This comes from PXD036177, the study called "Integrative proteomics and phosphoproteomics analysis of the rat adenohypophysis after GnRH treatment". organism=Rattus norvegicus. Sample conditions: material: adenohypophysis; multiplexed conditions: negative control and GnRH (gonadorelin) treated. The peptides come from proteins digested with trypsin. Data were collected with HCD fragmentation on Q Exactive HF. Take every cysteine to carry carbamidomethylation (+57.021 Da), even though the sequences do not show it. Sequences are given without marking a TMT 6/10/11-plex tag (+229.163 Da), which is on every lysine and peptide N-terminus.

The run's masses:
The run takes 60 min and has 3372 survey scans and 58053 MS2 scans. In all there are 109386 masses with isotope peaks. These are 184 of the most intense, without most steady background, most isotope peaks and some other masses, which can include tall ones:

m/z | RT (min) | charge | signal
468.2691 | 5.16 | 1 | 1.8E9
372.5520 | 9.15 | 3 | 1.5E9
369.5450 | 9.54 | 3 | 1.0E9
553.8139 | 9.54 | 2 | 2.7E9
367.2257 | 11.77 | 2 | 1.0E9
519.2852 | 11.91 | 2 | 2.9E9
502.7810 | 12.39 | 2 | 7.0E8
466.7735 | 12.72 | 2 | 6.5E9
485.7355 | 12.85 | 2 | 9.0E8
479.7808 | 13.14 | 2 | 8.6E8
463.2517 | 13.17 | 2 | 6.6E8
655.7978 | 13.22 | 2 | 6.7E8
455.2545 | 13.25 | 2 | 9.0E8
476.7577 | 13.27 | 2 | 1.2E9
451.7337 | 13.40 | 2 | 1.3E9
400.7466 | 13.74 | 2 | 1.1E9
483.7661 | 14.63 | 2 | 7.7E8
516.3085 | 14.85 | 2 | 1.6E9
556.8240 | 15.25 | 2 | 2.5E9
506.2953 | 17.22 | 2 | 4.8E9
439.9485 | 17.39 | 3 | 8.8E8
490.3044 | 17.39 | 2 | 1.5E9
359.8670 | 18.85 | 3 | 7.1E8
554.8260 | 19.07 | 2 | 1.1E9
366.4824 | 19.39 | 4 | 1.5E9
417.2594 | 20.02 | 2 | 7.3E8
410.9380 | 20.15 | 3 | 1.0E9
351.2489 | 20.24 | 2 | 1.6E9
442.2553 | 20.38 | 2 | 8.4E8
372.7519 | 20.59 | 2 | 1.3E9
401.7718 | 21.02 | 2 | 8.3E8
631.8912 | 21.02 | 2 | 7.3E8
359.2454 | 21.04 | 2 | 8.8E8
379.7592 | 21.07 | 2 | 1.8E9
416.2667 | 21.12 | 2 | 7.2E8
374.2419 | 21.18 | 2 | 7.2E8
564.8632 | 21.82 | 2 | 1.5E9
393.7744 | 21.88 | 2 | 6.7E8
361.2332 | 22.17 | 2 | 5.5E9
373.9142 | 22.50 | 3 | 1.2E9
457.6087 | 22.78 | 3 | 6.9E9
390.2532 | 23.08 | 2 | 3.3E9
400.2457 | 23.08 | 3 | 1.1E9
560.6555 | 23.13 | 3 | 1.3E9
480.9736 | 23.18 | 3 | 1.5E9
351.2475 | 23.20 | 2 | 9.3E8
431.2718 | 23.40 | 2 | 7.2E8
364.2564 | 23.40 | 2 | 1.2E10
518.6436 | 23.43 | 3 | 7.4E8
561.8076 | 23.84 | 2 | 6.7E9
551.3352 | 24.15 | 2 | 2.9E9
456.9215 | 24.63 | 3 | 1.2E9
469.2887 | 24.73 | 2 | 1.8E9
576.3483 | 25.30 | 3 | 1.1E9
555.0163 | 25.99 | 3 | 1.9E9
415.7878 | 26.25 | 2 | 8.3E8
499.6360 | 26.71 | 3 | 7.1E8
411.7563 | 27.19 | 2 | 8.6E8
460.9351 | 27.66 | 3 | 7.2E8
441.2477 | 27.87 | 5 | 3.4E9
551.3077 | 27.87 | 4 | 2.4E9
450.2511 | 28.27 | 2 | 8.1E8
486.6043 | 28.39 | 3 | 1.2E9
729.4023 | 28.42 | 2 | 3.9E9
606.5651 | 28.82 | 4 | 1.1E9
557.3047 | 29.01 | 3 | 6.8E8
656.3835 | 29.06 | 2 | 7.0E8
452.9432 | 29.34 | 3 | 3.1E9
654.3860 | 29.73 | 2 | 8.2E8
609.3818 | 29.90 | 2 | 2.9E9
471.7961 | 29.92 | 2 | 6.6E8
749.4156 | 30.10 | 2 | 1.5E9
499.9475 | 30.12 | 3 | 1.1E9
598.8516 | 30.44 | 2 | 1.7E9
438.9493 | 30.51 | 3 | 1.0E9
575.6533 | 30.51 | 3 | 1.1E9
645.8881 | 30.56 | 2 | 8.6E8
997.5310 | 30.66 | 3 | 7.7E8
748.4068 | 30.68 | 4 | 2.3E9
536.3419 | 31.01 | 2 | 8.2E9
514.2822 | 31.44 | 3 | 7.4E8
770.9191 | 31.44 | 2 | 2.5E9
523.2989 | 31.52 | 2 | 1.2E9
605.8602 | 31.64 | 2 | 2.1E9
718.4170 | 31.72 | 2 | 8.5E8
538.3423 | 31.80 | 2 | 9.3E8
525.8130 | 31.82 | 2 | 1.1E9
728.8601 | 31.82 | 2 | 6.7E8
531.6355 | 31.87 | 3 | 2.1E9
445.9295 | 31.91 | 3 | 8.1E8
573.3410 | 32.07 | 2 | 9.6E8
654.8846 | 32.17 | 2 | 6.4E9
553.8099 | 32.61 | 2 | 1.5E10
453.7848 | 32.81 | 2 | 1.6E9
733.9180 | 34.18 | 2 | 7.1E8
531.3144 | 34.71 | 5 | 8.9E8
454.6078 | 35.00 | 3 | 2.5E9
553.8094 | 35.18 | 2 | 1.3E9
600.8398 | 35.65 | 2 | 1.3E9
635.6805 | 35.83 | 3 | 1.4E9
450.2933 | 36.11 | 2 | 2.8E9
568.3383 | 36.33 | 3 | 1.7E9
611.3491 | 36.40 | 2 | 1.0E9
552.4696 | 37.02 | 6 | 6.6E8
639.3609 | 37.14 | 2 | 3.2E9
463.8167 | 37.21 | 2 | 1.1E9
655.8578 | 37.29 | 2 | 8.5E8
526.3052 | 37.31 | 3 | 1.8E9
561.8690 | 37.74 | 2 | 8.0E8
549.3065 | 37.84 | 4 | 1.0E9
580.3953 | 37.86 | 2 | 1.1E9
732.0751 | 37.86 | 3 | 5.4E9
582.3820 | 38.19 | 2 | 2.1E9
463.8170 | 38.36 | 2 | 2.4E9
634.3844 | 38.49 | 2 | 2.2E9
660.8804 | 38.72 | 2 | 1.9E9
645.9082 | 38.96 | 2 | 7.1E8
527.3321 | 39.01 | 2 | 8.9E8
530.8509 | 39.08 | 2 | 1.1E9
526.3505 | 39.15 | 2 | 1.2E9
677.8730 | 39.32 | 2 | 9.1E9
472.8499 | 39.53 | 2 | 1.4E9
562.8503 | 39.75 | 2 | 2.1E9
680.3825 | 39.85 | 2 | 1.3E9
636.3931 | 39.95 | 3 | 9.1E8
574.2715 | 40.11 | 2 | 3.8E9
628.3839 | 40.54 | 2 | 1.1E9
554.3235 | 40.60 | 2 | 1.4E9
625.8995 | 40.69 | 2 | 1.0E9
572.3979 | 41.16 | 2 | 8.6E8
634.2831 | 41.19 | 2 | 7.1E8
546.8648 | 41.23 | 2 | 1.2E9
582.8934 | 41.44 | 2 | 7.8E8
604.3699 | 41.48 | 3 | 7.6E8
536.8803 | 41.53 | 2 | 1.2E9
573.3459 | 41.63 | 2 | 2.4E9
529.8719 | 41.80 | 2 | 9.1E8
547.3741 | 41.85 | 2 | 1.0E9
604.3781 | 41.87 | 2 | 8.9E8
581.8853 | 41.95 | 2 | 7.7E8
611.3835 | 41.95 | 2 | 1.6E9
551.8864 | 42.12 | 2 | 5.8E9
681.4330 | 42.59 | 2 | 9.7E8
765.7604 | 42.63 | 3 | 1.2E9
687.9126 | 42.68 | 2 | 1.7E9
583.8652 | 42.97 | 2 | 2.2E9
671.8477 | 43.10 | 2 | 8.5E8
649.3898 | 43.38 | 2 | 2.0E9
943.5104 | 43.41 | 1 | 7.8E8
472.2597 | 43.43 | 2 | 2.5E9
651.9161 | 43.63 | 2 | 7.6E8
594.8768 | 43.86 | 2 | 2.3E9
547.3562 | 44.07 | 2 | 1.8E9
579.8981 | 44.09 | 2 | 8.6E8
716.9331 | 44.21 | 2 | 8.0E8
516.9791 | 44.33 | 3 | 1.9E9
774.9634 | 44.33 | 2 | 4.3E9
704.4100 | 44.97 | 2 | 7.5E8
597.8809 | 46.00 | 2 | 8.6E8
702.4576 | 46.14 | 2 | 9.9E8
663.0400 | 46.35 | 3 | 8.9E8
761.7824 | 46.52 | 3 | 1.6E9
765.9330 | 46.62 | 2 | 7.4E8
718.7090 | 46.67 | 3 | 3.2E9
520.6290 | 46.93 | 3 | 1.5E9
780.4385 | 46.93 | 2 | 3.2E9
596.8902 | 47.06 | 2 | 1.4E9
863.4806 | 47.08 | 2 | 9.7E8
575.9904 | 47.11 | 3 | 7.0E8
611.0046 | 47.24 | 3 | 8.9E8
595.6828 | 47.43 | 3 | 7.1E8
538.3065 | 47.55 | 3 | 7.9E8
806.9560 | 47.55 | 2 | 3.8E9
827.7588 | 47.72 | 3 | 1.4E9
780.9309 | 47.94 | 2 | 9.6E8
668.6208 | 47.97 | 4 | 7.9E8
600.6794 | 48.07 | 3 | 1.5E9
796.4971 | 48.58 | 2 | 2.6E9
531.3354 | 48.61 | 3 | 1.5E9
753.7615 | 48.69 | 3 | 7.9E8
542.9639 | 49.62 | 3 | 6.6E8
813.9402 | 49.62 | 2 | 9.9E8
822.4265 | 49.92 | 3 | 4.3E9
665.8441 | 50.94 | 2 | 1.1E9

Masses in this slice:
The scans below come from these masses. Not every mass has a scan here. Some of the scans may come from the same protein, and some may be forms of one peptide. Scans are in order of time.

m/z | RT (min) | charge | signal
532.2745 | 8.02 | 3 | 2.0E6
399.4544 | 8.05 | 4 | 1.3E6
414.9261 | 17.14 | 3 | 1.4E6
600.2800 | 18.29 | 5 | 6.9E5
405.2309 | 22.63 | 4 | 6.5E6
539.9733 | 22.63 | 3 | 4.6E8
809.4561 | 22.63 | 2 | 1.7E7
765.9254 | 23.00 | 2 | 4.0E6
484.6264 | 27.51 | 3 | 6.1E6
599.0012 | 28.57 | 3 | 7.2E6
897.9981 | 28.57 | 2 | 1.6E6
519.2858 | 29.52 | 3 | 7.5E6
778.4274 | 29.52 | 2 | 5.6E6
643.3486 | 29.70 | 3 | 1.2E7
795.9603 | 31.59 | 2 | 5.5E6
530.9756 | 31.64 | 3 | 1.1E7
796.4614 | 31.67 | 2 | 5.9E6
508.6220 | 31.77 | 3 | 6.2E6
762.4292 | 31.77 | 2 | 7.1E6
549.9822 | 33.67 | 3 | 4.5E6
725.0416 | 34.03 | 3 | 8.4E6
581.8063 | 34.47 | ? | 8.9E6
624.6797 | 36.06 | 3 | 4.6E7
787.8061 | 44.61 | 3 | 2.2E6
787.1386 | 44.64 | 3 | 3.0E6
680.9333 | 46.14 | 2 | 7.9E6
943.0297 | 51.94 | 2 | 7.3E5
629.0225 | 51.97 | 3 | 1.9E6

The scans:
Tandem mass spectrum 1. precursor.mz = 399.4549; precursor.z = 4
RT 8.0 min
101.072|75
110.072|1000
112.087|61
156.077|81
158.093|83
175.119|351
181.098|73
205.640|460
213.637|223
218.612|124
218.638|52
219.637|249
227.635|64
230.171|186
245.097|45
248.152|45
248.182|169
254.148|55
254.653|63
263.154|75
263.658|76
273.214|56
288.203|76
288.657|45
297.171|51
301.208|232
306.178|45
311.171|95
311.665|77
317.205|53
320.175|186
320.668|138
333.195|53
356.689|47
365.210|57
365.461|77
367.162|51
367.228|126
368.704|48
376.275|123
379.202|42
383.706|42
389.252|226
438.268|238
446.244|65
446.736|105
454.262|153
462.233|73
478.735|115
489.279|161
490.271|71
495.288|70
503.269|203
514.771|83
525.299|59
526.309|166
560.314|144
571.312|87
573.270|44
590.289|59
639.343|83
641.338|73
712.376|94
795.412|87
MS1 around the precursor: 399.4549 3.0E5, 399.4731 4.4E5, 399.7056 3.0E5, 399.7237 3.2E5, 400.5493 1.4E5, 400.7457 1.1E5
Putative IDs: {"AHSNPM[Oxidation]ADHTLR": "99%"}
Fragment annotation: 175.119 is y1; 288.203 is y2; 389.252 is y3; 526.309 is y4; 263.658 is y4^2; 641.338 is y5; 712.376 is y6; 356.689 is y6^2; 478.735 is y8^2; 301.208 is b1; 438.268 is b2; 219.637 is b2^2; 525.299 is b3; 263.154 is b3^2; 639.343 is b4; 320.175 is b4^2; 368.704 is b5^2; 158.093 is y1-NH3; 254.653 is y4-H2O^2; 795.412 is y7-CH4SO; 446.736 is y8-CH4SO^2; 254.148 is b3-H2O^2; 311.171 is b4-H2O^2; 311.665 is b4-NH3^2; 273.214 is a1; 245.097 is internal-PM[Oxidation]; 110.072 is imm(H); 112.087 is imm(R-NH3); 230.171 is intact tag

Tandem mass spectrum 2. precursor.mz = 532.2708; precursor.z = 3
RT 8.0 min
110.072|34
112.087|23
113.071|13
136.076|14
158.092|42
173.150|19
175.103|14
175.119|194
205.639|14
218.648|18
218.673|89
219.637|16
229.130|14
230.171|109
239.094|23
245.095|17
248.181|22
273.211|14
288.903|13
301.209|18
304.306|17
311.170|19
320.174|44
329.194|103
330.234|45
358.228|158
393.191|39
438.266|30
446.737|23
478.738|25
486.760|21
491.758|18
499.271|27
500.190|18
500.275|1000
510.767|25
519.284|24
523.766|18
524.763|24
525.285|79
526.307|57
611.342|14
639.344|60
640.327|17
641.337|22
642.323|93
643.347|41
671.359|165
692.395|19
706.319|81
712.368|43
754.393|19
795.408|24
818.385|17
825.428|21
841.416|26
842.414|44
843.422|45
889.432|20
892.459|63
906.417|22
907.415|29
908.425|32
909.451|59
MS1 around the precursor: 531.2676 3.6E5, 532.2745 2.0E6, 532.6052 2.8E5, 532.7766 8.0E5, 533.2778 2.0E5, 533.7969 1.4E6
Same neutral mass as scan 1, in a different charge state and at about the same time. The peaks in common include that scan's b2^2, b4, b4^2, y1, y4, y5, y6 and y8^2.
Putative IDs: {"AHSNPM[Oxidation]ADHTLR": "99%"}
Fragment annotation: 175.119 is y1; 526.307 is y4; 641.337 is y5; 712.368 is y6; 478.738 is y8^2; 301.209 is b1; 438.266 is b2; 219.637 is b2^2; 639.344 is b4; 320.174 is b4^2; 158.092 is y1-NH3; 795.408 is y7-CH4SO; 892.459 is y8-CH4SO; 446.737 is y8-CH4SO^2; 311.170 is b4-H2O^2; 273.211 is a1; 110.072 is imm(H); 112.087 is imm(R-NH3); 230.171 is intact tag

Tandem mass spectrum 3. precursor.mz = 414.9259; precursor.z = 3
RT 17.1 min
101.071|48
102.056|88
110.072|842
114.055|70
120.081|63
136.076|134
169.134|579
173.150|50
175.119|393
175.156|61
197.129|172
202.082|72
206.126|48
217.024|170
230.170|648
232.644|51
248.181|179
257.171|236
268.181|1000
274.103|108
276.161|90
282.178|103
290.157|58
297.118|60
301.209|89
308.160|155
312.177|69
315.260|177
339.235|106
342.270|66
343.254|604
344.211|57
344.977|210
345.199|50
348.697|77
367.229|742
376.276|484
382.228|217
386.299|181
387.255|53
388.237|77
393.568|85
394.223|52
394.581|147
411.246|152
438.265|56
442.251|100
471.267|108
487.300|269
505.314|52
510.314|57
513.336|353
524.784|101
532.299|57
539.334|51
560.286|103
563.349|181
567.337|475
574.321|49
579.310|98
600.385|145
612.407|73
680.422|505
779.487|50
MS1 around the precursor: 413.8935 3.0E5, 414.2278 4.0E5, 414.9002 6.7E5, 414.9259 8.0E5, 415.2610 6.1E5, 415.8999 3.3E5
Putative IDs: {"HPVIGVHVR": "99%"}
Fragment annotation: 175.119 is y1; 411.246 is y3; 206.126 is y3^2; 510.314 is y4; 567.337 is y5; 680.422 is y6; 779.487 is y7; 367.229 is b1; 232.644 is b2^2; 563.349 is b3; 282.178 is b3^2; 394.223 is y3-NH3; 339.235 is a1; 110.072 is imm(H); 230.170 is intact tag

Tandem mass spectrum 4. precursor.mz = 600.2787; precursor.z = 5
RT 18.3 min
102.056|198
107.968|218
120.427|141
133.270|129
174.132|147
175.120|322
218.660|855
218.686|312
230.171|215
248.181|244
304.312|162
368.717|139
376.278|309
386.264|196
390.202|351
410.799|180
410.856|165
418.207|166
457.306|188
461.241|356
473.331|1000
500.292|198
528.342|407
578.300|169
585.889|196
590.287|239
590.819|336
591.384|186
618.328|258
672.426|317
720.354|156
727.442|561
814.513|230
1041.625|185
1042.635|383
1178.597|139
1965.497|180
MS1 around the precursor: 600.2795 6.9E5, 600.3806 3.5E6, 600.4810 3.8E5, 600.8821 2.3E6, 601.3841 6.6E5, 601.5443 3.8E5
Putative IDs: none found

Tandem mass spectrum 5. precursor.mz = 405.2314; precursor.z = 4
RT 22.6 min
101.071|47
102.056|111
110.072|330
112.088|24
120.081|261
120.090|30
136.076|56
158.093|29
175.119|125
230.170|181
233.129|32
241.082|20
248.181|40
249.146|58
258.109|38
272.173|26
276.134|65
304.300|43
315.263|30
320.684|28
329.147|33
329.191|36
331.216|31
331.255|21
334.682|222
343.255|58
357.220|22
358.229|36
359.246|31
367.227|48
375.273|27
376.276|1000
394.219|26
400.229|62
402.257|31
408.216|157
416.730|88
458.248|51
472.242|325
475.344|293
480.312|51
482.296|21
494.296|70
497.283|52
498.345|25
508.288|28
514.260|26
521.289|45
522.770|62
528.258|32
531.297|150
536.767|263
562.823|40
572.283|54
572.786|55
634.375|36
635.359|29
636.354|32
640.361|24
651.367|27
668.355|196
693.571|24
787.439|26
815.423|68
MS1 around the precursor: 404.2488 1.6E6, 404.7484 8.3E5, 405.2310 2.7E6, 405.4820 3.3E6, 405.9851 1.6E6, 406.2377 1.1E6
Putative IDs: {"TAEHFQEAVK": "99%"}
Fragment annotation: 376.276 is y1; 475.344 is y2; 331.216 is b1; 402.257 is b2; 531.297 is b3; 668.355 is b4; 334.682 is b4^2; 815.423 is b5; 408.216 is b5^2; 472.242 is b6^2; 536.767 is b7^2; 572.283 is b8^2; 359.246 is y1-NH3; 528.258 is b7-NH3^2; 640.361 is a4; 258.109 is internal-QE; 276.134 is internal-FQ; 329.147 is internal-QEA; 101.071 is imm(Q); 102.056 is imm(E); 110.072 is imm(H); 120.081 is imm(F); 230.170 is intact tag; 572.786 is b8^2+i

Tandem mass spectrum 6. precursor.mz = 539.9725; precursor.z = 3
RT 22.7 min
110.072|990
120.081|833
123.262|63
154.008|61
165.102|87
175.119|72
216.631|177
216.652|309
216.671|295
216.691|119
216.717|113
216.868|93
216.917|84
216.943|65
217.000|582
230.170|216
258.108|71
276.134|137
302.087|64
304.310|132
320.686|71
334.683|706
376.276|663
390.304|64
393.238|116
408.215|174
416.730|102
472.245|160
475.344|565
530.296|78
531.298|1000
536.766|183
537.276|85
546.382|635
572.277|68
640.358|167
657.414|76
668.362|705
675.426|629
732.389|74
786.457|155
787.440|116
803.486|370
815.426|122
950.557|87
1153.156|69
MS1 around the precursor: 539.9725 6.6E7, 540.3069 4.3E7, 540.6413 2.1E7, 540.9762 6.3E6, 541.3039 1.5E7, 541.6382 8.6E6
The same neutral mass as scan 5, at another charge and at about the same time. Recurring here: that scan's b4^2, b5, b5^2, b6^2, b7^2, b8^2, y1 and y2.
Putative IDs: {"TAEHFQEAVK": "99%"}
Fragment annotation: 376.276 is y1; 475.344 is y2; 546.382 is y3; 675.426 is y4; 803.486 is y5; 950.557 is y6; 531.298 is b3; 668.362 is b4; 334.683 is b4^2; 815.426 is b5; 408.215 is b5^2; 472.245 is b6^2; 536.766 is b7^2; 572.277 is b8^2; 657.414 is y4-H2O; 786.457 is y5-NH3; 393.238 is y5-H2O^2; 640.358 is a4; 258.108 is internal-QE; 276.134 is internal-FQ; 110.072 is imm(H); 120.081 is imm(F); 230.170 is intact tag

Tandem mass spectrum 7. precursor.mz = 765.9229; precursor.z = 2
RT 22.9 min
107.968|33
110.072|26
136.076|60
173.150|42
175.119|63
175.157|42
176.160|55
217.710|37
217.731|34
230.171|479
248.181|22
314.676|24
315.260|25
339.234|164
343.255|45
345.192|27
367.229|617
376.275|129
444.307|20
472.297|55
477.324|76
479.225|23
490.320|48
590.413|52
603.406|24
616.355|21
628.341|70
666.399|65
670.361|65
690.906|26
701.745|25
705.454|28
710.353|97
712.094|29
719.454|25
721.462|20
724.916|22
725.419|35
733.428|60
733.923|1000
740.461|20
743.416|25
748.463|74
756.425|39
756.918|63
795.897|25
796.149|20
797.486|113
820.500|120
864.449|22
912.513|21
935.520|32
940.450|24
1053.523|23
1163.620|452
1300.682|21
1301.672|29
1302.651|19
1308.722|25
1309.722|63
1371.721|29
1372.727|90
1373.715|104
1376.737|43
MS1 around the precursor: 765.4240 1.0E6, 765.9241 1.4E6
Putative IDs: {"LEM[Oxidation]DGHLNK": "90%"}
Fragment annotation: 376.275 is y1; 490.320 is y2; 603.406 is y3; 740.461 is y4; 797.486 is y5; 912.513 is y6; 343.255 is b1; 472.297 is b2; 670.361 is b4-CH4SO; 864.449 is b6-CH4SO; 315.260 is a1; 444.307 is a2; 733.923 is precursor-CH4SO^2; 756.918 is precursor-H2O^2; 110.072 is imm(H); 230.171 is intact tag
Likely also present: HPMDTEITK (2+, m/z 765.42): 477.324 is y2; 590.413 is y3; 710.353 is b4; 719.454 is y4; 820.500 is y5; 1053.523 is b7; 1163.620 is y8

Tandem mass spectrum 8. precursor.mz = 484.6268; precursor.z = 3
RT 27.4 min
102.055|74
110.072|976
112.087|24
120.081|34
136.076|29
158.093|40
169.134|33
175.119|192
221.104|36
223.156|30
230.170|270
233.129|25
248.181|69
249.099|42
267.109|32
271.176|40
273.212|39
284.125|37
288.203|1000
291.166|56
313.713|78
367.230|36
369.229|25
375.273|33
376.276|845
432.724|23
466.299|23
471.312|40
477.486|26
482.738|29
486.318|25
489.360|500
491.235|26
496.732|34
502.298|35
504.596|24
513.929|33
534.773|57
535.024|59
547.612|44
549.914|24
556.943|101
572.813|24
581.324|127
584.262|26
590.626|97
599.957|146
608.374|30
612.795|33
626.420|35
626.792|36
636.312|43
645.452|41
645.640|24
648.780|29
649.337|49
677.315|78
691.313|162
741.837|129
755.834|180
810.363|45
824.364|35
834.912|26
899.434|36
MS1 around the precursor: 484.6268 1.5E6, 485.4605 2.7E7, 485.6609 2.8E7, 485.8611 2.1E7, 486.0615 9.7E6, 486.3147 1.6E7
Putative IDs: {"HVDPEGVIK": "99%"}
Fragment annotation: 376.276 is y1; 489.360 is y2; 645.452 is y4; 367.230 is b1; 466.299 is b2; 581.324 is b3; 291.166 is b3^2; 432.724 is b6^2; 284.125 is internal-PEG; 102.055 is imm(E); 110.072 is imm(H); 230.170 is intact tag

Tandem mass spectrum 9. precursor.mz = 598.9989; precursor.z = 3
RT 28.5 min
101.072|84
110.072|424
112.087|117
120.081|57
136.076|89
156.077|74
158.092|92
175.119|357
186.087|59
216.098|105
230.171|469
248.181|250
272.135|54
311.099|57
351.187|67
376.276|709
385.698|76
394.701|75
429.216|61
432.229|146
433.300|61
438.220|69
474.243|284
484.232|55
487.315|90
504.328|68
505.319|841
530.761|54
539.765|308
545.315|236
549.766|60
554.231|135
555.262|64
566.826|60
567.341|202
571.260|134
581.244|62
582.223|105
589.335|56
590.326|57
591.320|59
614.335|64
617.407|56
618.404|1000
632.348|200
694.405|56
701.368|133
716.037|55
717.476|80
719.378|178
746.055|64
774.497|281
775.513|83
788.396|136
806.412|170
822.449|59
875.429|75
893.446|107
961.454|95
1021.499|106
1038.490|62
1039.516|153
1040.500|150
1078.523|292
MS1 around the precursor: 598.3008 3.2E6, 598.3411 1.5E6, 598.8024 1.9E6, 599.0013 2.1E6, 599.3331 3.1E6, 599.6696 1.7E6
Putative IDs: {"SDISSSSQGVIEK": "99%"}
Fragment annotation: 376.276 is y1; 505.319 is y2; 618.404 is y3; 717.476 is y4; 774.497 is y5; 432.229 is b2; 545.315 is b3; 632.348 is b4; 719.378 is b5; 806.412 is b6; 893.446 is b7; 1021.499 is b8; 1078.523 is b9; 614.335 is b4-H2O; 701.368 is b5-H2O; 788.396 is b6-H2O; 875.429 is b7-H2O; 158.092 is internal-QG-CO; 186.087 is internal-QG; 216.098 is internal-SQ; 101.072 is imm(Q); 230.171 is intact tag

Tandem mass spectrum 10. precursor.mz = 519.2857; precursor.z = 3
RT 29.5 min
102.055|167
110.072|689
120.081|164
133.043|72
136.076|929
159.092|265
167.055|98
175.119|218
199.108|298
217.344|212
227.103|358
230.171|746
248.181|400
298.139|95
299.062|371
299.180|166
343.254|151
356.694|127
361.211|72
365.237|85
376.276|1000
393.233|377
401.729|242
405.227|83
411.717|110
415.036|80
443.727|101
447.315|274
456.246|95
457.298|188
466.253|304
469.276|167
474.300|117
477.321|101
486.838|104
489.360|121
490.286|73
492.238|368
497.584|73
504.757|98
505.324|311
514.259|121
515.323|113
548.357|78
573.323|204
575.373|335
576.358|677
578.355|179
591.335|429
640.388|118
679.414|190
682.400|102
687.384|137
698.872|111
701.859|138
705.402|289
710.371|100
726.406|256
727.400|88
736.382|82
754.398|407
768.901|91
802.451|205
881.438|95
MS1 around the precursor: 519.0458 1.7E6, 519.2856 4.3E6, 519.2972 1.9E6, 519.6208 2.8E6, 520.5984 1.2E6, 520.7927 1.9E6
Putative IDs: {"YPTYPEAEK": "99%"}
Fragment annotation: 376.276 is y1; 505.324 is y2; 576.358 is y3; 705.402 is y4; 802.451 is y5; 401.729 is y5^2; 393.233 is b1; 490.286 is b2; 591.335 is b3; 754.398 is b4; 687.384 is y4-H2O; 573.323 is b3-H2O; 736.382 is b4-H2O; 365.237 is a1; 726.406 is a4; 298.139 is internal-PEA; 102.055 is imm(E); 136.076 is imm(Y); 230.171 is intact tag

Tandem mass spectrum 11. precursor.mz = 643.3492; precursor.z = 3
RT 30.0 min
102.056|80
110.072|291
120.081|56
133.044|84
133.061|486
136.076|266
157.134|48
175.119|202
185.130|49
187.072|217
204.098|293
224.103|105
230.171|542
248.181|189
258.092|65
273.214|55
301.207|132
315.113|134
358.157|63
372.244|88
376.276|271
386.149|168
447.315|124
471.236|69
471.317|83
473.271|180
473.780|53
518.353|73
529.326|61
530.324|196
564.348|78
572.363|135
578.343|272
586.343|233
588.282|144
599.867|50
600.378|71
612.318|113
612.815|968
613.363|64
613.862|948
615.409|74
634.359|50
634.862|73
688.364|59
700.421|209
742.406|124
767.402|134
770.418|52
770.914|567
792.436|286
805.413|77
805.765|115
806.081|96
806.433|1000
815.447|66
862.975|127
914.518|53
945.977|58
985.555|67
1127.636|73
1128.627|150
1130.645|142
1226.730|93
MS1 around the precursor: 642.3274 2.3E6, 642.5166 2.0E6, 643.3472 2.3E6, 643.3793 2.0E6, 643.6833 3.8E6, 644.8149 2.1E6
Putative IDs: {"NEDKPIAPCGAIAN": "99%"}
Fragment annotation: 133.061 is y1; 204.098 is y2; 588.282 is b3; 473.271 is b4^2; 578.343 is b6^2; 613.862 is b7^2; 742.406 is b9^2; 770.914 is b10^2; 806.433 is b11^2; 862.975 is b12^2; 187.072 is y2-NH3; 315.113 is internal-PCG; 386.149 is internal-APCG; 102.056 is imm(E); 133.044 is imm(C(cam)); 230.171 is intact tag

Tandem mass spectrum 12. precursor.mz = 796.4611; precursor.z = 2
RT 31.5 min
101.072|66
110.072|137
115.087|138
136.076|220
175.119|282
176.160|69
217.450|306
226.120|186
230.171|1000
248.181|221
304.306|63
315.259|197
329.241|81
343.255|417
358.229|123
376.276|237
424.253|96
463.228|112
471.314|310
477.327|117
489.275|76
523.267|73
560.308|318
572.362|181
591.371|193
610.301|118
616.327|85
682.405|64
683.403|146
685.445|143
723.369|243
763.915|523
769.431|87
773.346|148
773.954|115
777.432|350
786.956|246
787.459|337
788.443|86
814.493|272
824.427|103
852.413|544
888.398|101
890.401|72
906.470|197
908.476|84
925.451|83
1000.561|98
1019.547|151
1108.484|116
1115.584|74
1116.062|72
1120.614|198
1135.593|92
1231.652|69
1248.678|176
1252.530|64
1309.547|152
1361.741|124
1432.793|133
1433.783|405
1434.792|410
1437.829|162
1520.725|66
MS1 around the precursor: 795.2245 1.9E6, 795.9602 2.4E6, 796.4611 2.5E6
Putative IDs: {"LQTLEGENTK via the M+1 peak": "99%"}
Fragment annotation: 376.276 is y1; 477.327 is y2; 591.371 is y3; 777.432 is y5; 906.470 is y6; 1019.547 is y7; 1120.614 is y8; 1248.678 is y9; 343.255 is b1; 471.314 is b2; 572.362 is b3; 685.445 is b4; 814.493 is b5; 1000.561 is b7; 1231.652 is y9-NH3; 616.327 is y9-NH3^2; 315.259 is a1; 786.956 is precursor-H2O^2; 787.459 is precursor-NH3^2; 101.072 is imm(Q); 230.171 is intact tag

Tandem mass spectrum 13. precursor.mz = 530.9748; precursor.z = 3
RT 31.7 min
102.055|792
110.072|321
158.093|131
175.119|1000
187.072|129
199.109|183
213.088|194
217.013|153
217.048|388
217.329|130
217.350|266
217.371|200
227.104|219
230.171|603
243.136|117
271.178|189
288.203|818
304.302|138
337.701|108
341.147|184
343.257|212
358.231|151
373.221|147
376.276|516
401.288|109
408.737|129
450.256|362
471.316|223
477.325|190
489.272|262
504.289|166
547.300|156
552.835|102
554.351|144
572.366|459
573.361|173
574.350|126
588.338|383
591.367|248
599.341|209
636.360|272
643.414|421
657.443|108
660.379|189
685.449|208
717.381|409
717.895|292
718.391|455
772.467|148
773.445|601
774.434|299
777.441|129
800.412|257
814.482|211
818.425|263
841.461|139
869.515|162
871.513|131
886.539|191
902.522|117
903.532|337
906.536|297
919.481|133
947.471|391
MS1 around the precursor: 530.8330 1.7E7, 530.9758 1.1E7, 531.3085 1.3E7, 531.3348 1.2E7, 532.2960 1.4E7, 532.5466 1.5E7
Putative IDs: {"LQTLEGENTK": "99%"}
Fragment annotation: 376.276 is y1; 477.325 is y2; 591.367 is y3; 777.441 is y5; 343.257 is b1; 471.316 is b2; 572.366 is b3; 685.449 is b4; 814.482 is b5; 871.513 is b6; 573.361 is y3-H2O; 574.350 is y3-NH3; 554.351 is b3-H2O; 102.055 is imm(E); 230.171 is intact tag

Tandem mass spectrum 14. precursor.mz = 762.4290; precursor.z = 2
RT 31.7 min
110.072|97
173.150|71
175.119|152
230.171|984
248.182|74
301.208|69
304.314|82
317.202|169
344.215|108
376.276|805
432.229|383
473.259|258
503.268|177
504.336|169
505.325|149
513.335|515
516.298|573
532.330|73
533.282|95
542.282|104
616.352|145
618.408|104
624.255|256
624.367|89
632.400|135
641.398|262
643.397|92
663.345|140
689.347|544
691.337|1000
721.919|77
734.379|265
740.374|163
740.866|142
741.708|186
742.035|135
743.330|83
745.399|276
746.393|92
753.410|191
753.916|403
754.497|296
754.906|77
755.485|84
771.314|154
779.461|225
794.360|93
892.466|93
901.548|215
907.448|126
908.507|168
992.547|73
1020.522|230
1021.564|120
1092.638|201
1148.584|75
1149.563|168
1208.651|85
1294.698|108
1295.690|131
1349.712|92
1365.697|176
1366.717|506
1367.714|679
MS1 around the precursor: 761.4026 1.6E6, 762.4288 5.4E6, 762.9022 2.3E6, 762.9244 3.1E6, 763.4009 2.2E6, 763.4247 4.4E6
Putative IDs: {"SDALEFQQK": "99%"}
Fragment annotation: 376.276 is y1; 504.336 is y2; 632.400 is y3; 779.461 is y4; 908.507 is y5; 1092.638 is y7; 317.202 is b1; 432.229 is b2; 503.268 is b3; 616.352 is b4; 745.399 is b5; 892.466 is b6; 1020.522 is b7; 1148.584 is b8; 753.916 is precursor-NH3^2; 230.171 is intact tag

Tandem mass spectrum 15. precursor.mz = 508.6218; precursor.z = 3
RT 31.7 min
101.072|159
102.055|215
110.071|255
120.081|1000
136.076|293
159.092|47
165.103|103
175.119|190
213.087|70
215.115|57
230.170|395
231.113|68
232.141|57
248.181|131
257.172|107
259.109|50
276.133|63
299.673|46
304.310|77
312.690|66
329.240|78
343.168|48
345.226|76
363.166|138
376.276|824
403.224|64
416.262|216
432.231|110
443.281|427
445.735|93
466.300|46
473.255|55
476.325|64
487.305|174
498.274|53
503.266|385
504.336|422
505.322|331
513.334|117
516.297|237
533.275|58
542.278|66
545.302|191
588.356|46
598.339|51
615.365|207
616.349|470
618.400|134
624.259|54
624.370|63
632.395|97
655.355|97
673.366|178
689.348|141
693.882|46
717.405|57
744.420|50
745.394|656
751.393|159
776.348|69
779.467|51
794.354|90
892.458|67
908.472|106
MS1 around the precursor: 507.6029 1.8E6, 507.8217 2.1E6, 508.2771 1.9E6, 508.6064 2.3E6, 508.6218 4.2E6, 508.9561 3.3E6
Same neutral mass as scan 14, in a different charge state and at about the same time. Shared peaks include that scan's b3, b4, b5, b6, y1, y2, y3 and y4.
Putative IDs: {"SDALEFQQK": "99%"}
Fragment annotation: 376.276 is y1; 504.336 is y2; 632.395 is y3; 779.467 is y4; 403.224 is y8^3; 432.231 is b2; 503.266 is b3; 616.349 is b4; 745.394 is b5; 892.458 is b6; 487.305 is y2-NH3; 615.365 is y3-NH3; 598.339 is b4-H2O; 588.356 is a4; 276.133 is internal-FQ; 101.072 is imm(Q); 102.055 is imm(E); 120.081 is imm(F); 230.170 is intact tag

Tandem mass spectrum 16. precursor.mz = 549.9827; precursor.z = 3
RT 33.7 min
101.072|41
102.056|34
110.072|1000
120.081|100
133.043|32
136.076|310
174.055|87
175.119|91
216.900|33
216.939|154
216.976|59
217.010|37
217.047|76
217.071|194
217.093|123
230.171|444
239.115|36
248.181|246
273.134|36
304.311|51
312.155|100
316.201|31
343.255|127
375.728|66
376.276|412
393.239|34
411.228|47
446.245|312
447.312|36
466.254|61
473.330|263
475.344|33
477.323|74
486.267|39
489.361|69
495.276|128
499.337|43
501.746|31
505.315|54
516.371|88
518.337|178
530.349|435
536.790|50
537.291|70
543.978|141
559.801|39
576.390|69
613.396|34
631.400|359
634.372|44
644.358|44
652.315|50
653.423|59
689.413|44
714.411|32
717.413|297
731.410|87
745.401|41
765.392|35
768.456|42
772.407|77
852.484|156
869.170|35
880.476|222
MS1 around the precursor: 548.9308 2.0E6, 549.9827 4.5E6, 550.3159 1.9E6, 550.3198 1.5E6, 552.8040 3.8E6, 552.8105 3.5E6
Putative IDs: {"IVGW[Dioxidation]YHTGPK": "90%"}
Fragment annotation: 376.276 is y1; 473.330 is y2; 530.349 is y3; 631.400 is y4; 316.201 is y4^2; 768.456 is y5; 343.255 is b1; 499.337 is b3; 717.413 is b4; 880.476 is b5; 559.801 is b7^2; 613.396 is y4-H2O; 375.728 is y5-H2O^2; 689.413 is a4; 852.484 is a5; 543.978 is precursor-H2O^3; 239.115 is internal-HT; 110.072 is imm(H); 136.076 is imm(Y); 230.171 is intact tag

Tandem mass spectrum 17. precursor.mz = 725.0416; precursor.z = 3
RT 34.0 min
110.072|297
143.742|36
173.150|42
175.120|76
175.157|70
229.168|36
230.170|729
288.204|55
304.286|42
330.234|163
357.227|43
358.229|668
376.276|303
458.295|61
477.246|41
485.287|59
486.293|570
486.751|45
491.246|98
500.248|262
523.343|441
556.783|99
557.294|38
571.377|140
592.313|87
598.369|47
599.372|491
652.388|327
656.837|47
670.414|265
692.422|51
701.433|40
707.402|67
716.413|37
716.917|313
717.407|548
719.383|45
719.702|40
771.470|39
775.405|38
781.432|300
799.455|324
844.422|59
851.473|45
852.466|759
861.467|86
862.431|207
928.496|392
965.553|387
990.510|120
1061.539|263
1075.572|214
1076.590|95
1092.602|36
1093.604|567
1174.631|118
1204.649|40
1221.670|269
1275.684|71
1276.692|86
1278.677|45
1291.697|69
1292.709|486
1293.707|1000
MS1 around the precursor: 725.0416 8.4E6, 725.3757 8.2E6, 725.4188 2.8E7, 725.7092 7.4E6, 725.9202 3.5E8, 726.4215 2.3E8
Putative IDs: {"LNCTGSHLAECQATLLR": "99%"}
Fragment annotation: 175.120 is y1; 288.204 is y2; 701.433 is y6; 861.467 is y7; 990.510 is y8; 1061.539 is y9; 1174.631 is y10; 775.405 is b5; 862.431 is b6; 500.248 is b7^2; 592.313 is b9^2; 656.837 is b10^2; 486.751 is y8-H2O^2; 844.422 is b6-H2O; 491.246 is b7-H2O^2; 110.072 is imm(H); 230.170 is intact tag
Likely also present: QQIAEEFK (2+, m/z 725.92): 376.276 is y1; 486.293 is b2; 523.343 is y2; 599.372 is b3; 652.388 is y3; 670.414 is b4; 781.432 is y4; 799.455 is b5; 852.466 is y5; 928.496 is b6; 965.553 is y6; 1075.572 is b7

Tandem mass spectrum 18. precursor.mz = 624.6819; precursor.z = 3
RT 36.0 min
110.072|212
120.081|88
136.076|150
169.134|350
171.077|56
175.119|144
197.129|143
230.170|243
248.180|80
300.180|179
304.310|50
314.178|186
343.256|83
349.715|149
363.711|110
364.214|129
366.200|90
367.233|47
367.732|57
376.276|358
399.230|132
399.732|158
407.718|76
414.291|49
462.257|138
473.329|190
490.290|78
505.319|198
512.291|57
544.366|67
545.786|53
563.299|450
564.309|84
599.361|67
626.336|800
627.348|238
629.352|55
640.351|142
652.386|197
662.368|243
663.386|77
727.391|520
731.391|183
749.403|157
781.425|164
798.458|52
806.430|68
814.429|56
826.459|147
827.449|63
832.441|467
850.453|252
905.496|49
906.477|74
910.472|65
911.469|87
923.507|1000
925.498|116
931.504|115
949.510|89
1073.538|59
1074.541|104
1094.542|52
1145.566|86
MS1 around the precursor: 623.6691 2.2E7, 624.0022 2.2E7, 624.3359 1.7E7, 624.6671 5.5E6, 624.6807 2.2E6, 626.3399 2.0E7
Putative IDs: {"DFAVSTVPVSGASHLR": "90%"}
Fragment annotation: 175.119 is y1; 512.291 is y4; 640.351 is y6; 727.391 is y7; 826.459 is y8; 923.507 is y9; 462.257 is y9^2; 563.299 is b3; 662.368 is b4; 749.403 is b5; 850.453 is b6; 949.510 is b7; 905.496 is y9-H2O; 906.477 is y9-NH3; 731.391 is b5-H2O; 832.441 is b6-H2O; 931.504 is b7-H2O; 169.134 is internal-VP-CO; 197.129 is internal-VP; 110.072 is imm(H); 120.081 is imm(F); 230.170 is intact tag

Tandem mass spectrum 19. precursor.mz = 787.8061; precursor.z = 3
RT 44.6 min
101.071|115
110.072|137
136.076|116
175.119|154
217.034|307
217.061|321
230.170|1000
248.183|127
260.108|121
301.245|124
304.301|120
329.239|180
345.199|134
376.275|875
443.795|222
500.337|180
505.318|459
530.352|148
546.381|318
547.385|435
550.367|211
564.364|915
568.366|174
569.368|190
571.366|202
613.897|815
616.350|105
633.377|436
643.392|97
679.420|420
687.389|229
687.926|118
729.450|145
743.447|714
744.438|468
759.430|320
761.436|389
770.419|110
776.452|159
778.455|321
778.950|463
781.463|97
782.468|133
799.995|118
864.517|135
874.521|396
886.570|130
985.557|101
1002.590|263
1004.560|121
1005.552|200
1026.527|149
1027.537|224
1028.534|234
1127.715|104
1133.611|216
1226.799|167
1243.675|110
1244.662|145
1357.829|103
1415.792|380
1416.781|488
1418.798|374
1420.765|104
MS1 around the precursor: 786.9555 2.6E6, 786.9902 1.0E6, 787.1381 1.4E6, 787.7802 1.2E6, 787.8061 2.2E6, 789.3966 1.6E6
Putative IDs: {"KGLELQVMQLQQEK via the M+2 peak": "99%"}
Fragment annotation: 376.275 is y1; 505.318 is y2; 633.377 is y3; 761.436 is y4; 874.521 is y5; 1002.590 is y6; 1133.611 is y7; 886.570 is b4; 443.795 is b4^2; 500.337 is b5^2; 1127.715 is b6; 564.364 is b6^2; 1226.799 is b7; 613.897 is b7^2; 1357.829 is b8; 679.420 is b8^2; 743.447 is b9^2; 799.995 is b10^2; 616.350 is y3-NH3; 985.557 is y6-NH3; 781.463 is precursor-NH3^3; 260.108 is internal-MQ; 101.071 is imm(Q); 230.170 is intact tag

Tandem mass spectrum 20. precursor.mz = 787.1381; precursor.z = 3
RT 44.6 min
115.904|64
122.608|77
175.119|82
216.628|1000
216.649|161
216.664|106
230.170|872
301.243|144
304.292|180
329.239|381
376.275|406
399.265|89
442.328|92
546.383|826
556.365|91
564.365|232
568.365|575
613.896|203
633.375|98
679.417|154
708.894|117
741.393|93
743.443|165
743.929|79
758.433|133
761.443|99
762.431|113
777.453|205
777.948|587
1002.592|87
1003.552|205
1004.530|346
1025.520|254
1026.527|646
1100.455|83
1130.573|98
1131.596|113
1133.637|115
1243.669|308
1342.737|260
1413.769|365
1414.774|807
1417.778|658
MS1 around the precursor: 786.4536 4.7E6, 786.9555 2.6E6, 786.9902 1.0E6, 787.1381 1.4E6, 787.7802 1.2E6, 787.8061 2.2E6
Putative IDs: {"KGLELQVMQLQQEK": "99%"}
Fragment annotation: 376.275 is y1; 633.375 is y3; 761.443 is y4; 1002.592 is y6; 1133.637 is y7; 564.365 is b6^2; 613.896 is b7^2; 679.417 is b8^2; 743.443 is b9^2; 1342.737 is y9-H2O; 230.170 is intact tag

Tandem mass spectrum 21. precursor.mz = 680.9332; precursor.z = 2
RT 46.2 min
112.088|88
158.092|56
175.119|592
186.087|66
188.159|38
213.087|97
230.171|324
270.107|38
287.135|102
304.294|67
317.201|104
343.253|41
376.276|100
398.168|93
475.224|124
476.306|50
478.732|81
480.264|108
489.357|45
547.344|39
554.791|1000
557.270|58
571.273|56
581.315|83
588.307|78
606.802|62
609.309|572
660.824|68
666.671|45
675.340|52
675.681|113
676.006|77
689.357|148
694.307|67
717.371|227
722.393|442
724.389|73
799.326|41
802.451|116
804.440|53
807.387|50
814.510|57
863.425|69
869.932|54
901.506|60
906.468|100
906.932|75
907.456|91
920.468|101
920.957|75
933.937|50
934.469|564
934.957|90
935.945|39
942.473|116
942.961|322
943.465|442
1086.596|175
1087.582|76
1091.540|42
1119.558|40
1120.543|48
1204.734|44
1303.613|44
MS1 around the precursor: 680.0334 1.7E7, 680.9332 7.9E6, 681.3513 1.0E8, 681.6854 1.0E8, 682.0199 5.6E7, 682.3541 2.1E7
Putative IDs: no confident match

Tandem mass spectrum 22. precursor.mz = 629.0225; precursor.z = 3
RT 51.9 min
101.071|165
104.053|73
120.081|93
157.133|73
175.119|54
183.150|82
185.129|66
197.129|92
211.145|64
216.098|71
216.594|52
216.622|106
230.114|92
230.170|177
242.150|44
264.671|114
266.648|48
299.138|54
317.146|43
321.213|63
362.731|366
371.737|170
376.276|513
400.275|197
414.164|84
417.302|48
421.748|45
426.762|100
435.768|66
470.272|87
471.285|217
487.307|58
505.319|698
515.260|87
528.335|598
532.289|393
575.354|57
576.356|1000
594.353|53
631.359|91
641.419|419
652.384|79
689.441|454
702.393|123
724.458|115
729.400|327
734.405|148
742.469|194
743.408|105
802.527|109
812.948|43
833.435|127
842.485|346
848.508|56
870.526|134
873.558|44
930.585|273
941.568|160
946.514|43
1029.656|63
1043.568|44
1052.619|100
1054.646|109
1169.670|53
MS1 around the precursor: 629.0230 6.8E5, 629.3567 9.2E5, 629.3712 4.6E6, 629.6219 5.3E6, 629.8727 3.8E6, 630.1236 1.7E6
Putative IDs: {"VGLDDLPLMAVPPYR": "99%"}
Fragment annotation: 175.119 is y1; 532.289 is y4; 266.648 is y4^2; 631.359 is y5; 702.393 is y6; 833.435 is y7; 946.514 is y8; 1043.568 is y9; 729.400 is b5; 842.485 is b6; 1052.619 is b8; 515.260 is y4-NH3; 104.053 is imm(M); 230.170 is intact tag

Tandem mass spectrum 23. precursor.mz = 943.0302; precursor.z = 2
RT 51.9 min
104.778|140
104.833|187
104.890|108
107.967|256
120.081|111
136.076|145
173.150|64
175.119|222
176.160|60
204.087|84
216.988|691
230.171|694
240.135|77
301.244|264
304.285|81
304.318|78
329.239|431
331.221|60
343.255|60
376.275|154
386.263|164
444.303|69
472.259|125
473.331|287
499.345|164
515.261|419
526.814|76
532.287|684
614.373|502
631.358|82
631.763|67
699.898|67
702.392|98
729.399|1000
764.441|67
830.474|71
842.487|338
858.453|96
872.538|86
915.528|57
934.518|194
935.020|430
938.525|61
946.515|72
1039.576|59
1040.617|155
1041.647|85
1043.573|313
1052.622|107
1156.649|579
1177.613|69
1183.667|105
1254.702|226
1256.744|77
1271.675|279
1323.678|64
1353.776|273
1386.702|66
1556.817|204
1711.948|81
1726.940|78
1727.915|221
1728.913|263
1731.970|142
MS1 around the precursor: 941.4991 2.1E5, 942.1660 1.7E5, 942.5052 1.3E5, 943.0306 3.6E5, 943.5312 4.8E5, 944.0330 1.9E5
The same neutral mass as scan 22, in a different charge state and at about the same time. Shared peaks include that scan's b6, b8, y1, y4, y5, y6, y8 and y9.
Putative IDs: {"VGLDDLPLMAVPPYR": "99%"}
Fragment annotation: 175.119 is y1; 532.287 is y4; 631.358 is y5; 702.392 is y6; 946.515 is y8; 1043.573 is y9; 1156.649 is y10; 1271.675 is y11; 1386.702 is y12; 1556.817 is y14; 329.239 is b1; 386.263 is b2; 499.345 is b3; 614.373 is b4; 729.399 is b5; 842.487 is b6; 1052.622 is b8; 1183.667 is b9; 1254.702 is b10; 1353.776 is b11; 515.261 is y4-NH3; 301.244 is a1; 934.518 is precursor-NH3^2; 136.076 is imm(Y); 230.171 is intact tag; 935.020 is precursor-NH3^2+i

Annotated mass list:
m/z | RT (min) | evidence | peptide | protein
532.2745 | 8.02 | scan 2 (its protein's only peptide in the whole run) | AHSNPM[Oxidation]ADHTLR | Mettl1 (rests on one peptide)
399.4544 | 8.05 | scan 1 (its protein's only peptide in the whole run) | AHSNPM[Oxidation]ADHTLR | Mettl1 (rests on one peptide)
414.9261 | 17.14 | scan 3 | HPVIGVHVR | Fut8
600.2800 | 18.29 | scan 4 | unknown | -
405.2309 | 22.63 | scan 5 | TAEHFQEAVK | Sdf4
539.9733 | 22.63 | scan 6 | TAEHFQEAVK | Sdf4
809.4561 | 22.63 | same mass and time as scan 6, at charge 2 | TAEHFQEAVK | Sdf4
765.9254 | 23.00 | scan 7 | LEM[Oxidation]DGHLNK | Sdf4
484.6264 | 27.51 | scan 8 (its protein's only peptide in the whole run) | HVDPEGVIK | Hlcs (rests on one peptide)
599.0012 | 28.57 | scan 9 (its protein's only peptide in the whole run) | SDISSSSQGVIEK | Ncoa1 (rests on one peptide)
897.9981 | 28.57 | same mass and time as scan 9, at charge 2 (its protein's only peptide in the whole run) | SDISSSSQGVIEK | Ncoa1 (rests on one peptide)
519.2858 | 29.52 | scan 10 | YPTYPEAEK | Fut8
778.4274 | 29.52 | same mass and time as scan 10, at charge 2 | YPTYPEAEK | Fut8
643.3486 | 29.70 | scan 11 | NEDKPIAPCGAIAN | Tmem30a
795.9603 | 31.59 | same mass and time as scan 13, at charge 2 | LQTLEGENTK | Fyco1
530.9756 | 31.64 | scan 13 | LQTLEGENTK | Fyco1
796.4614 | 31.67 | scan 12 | LQTLEGENTK via the M+1 peak | Fyco1
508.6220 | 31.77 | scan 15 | SDALEFQQK | Fyco1
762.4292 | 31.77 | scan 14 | SDALEFQQK | Fyco1
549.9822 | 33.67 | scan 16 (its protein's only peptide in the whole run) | IVGW[Dioxidation]YHTGPK | Psmd7 (rests on one peptide)
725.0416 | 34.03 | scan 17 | LNCTGSHLAECQATLLR | Fyco1
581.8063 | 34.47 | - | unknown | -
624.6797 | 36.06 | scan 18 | DFAVSTVPVSGASHLR | Ddah2
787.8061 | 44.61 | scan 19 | KGLELQVMQLQQEK via the M+2 peak | Fyco1
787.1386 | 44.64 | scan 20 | KGLELQVMQLQQEK | Fyco1
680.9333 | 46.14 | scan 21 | unknown | -
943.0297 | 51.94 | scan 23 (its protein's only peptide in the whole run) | VGLDDLPLMAVPPYR | Ttc7b (rests on one peptide)
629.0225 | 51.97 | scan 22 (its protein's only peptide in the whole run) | VGLDDLPLMAVPPYR | Ttc7b (rests on one peptide)

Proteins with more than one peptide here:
- Scans 3 and 10: 2 peptides of Alpha-(1,6)-fucosyltransferase (Fut8, Q6EV76). These scans cover residues 357-365 and 567-575 of its 575 residues.
- Scans 5, 6 and 7: 2 peptides of 45 kDa calcium-binding protein (Sdf4, Q91ZS3). These scans cover residues 66-74 and 130-139 of its 361 residues.
- Scans 12, 13, 14, 15, 17, 19 and 20: 4 peptides of FYVE and coiled-coil domain-containing protein 1 (Fyco1, D3Z9D2). These scans cover residues 397-406, 918-931, 1033-1049 and 1128-1136 of its 1451 residues.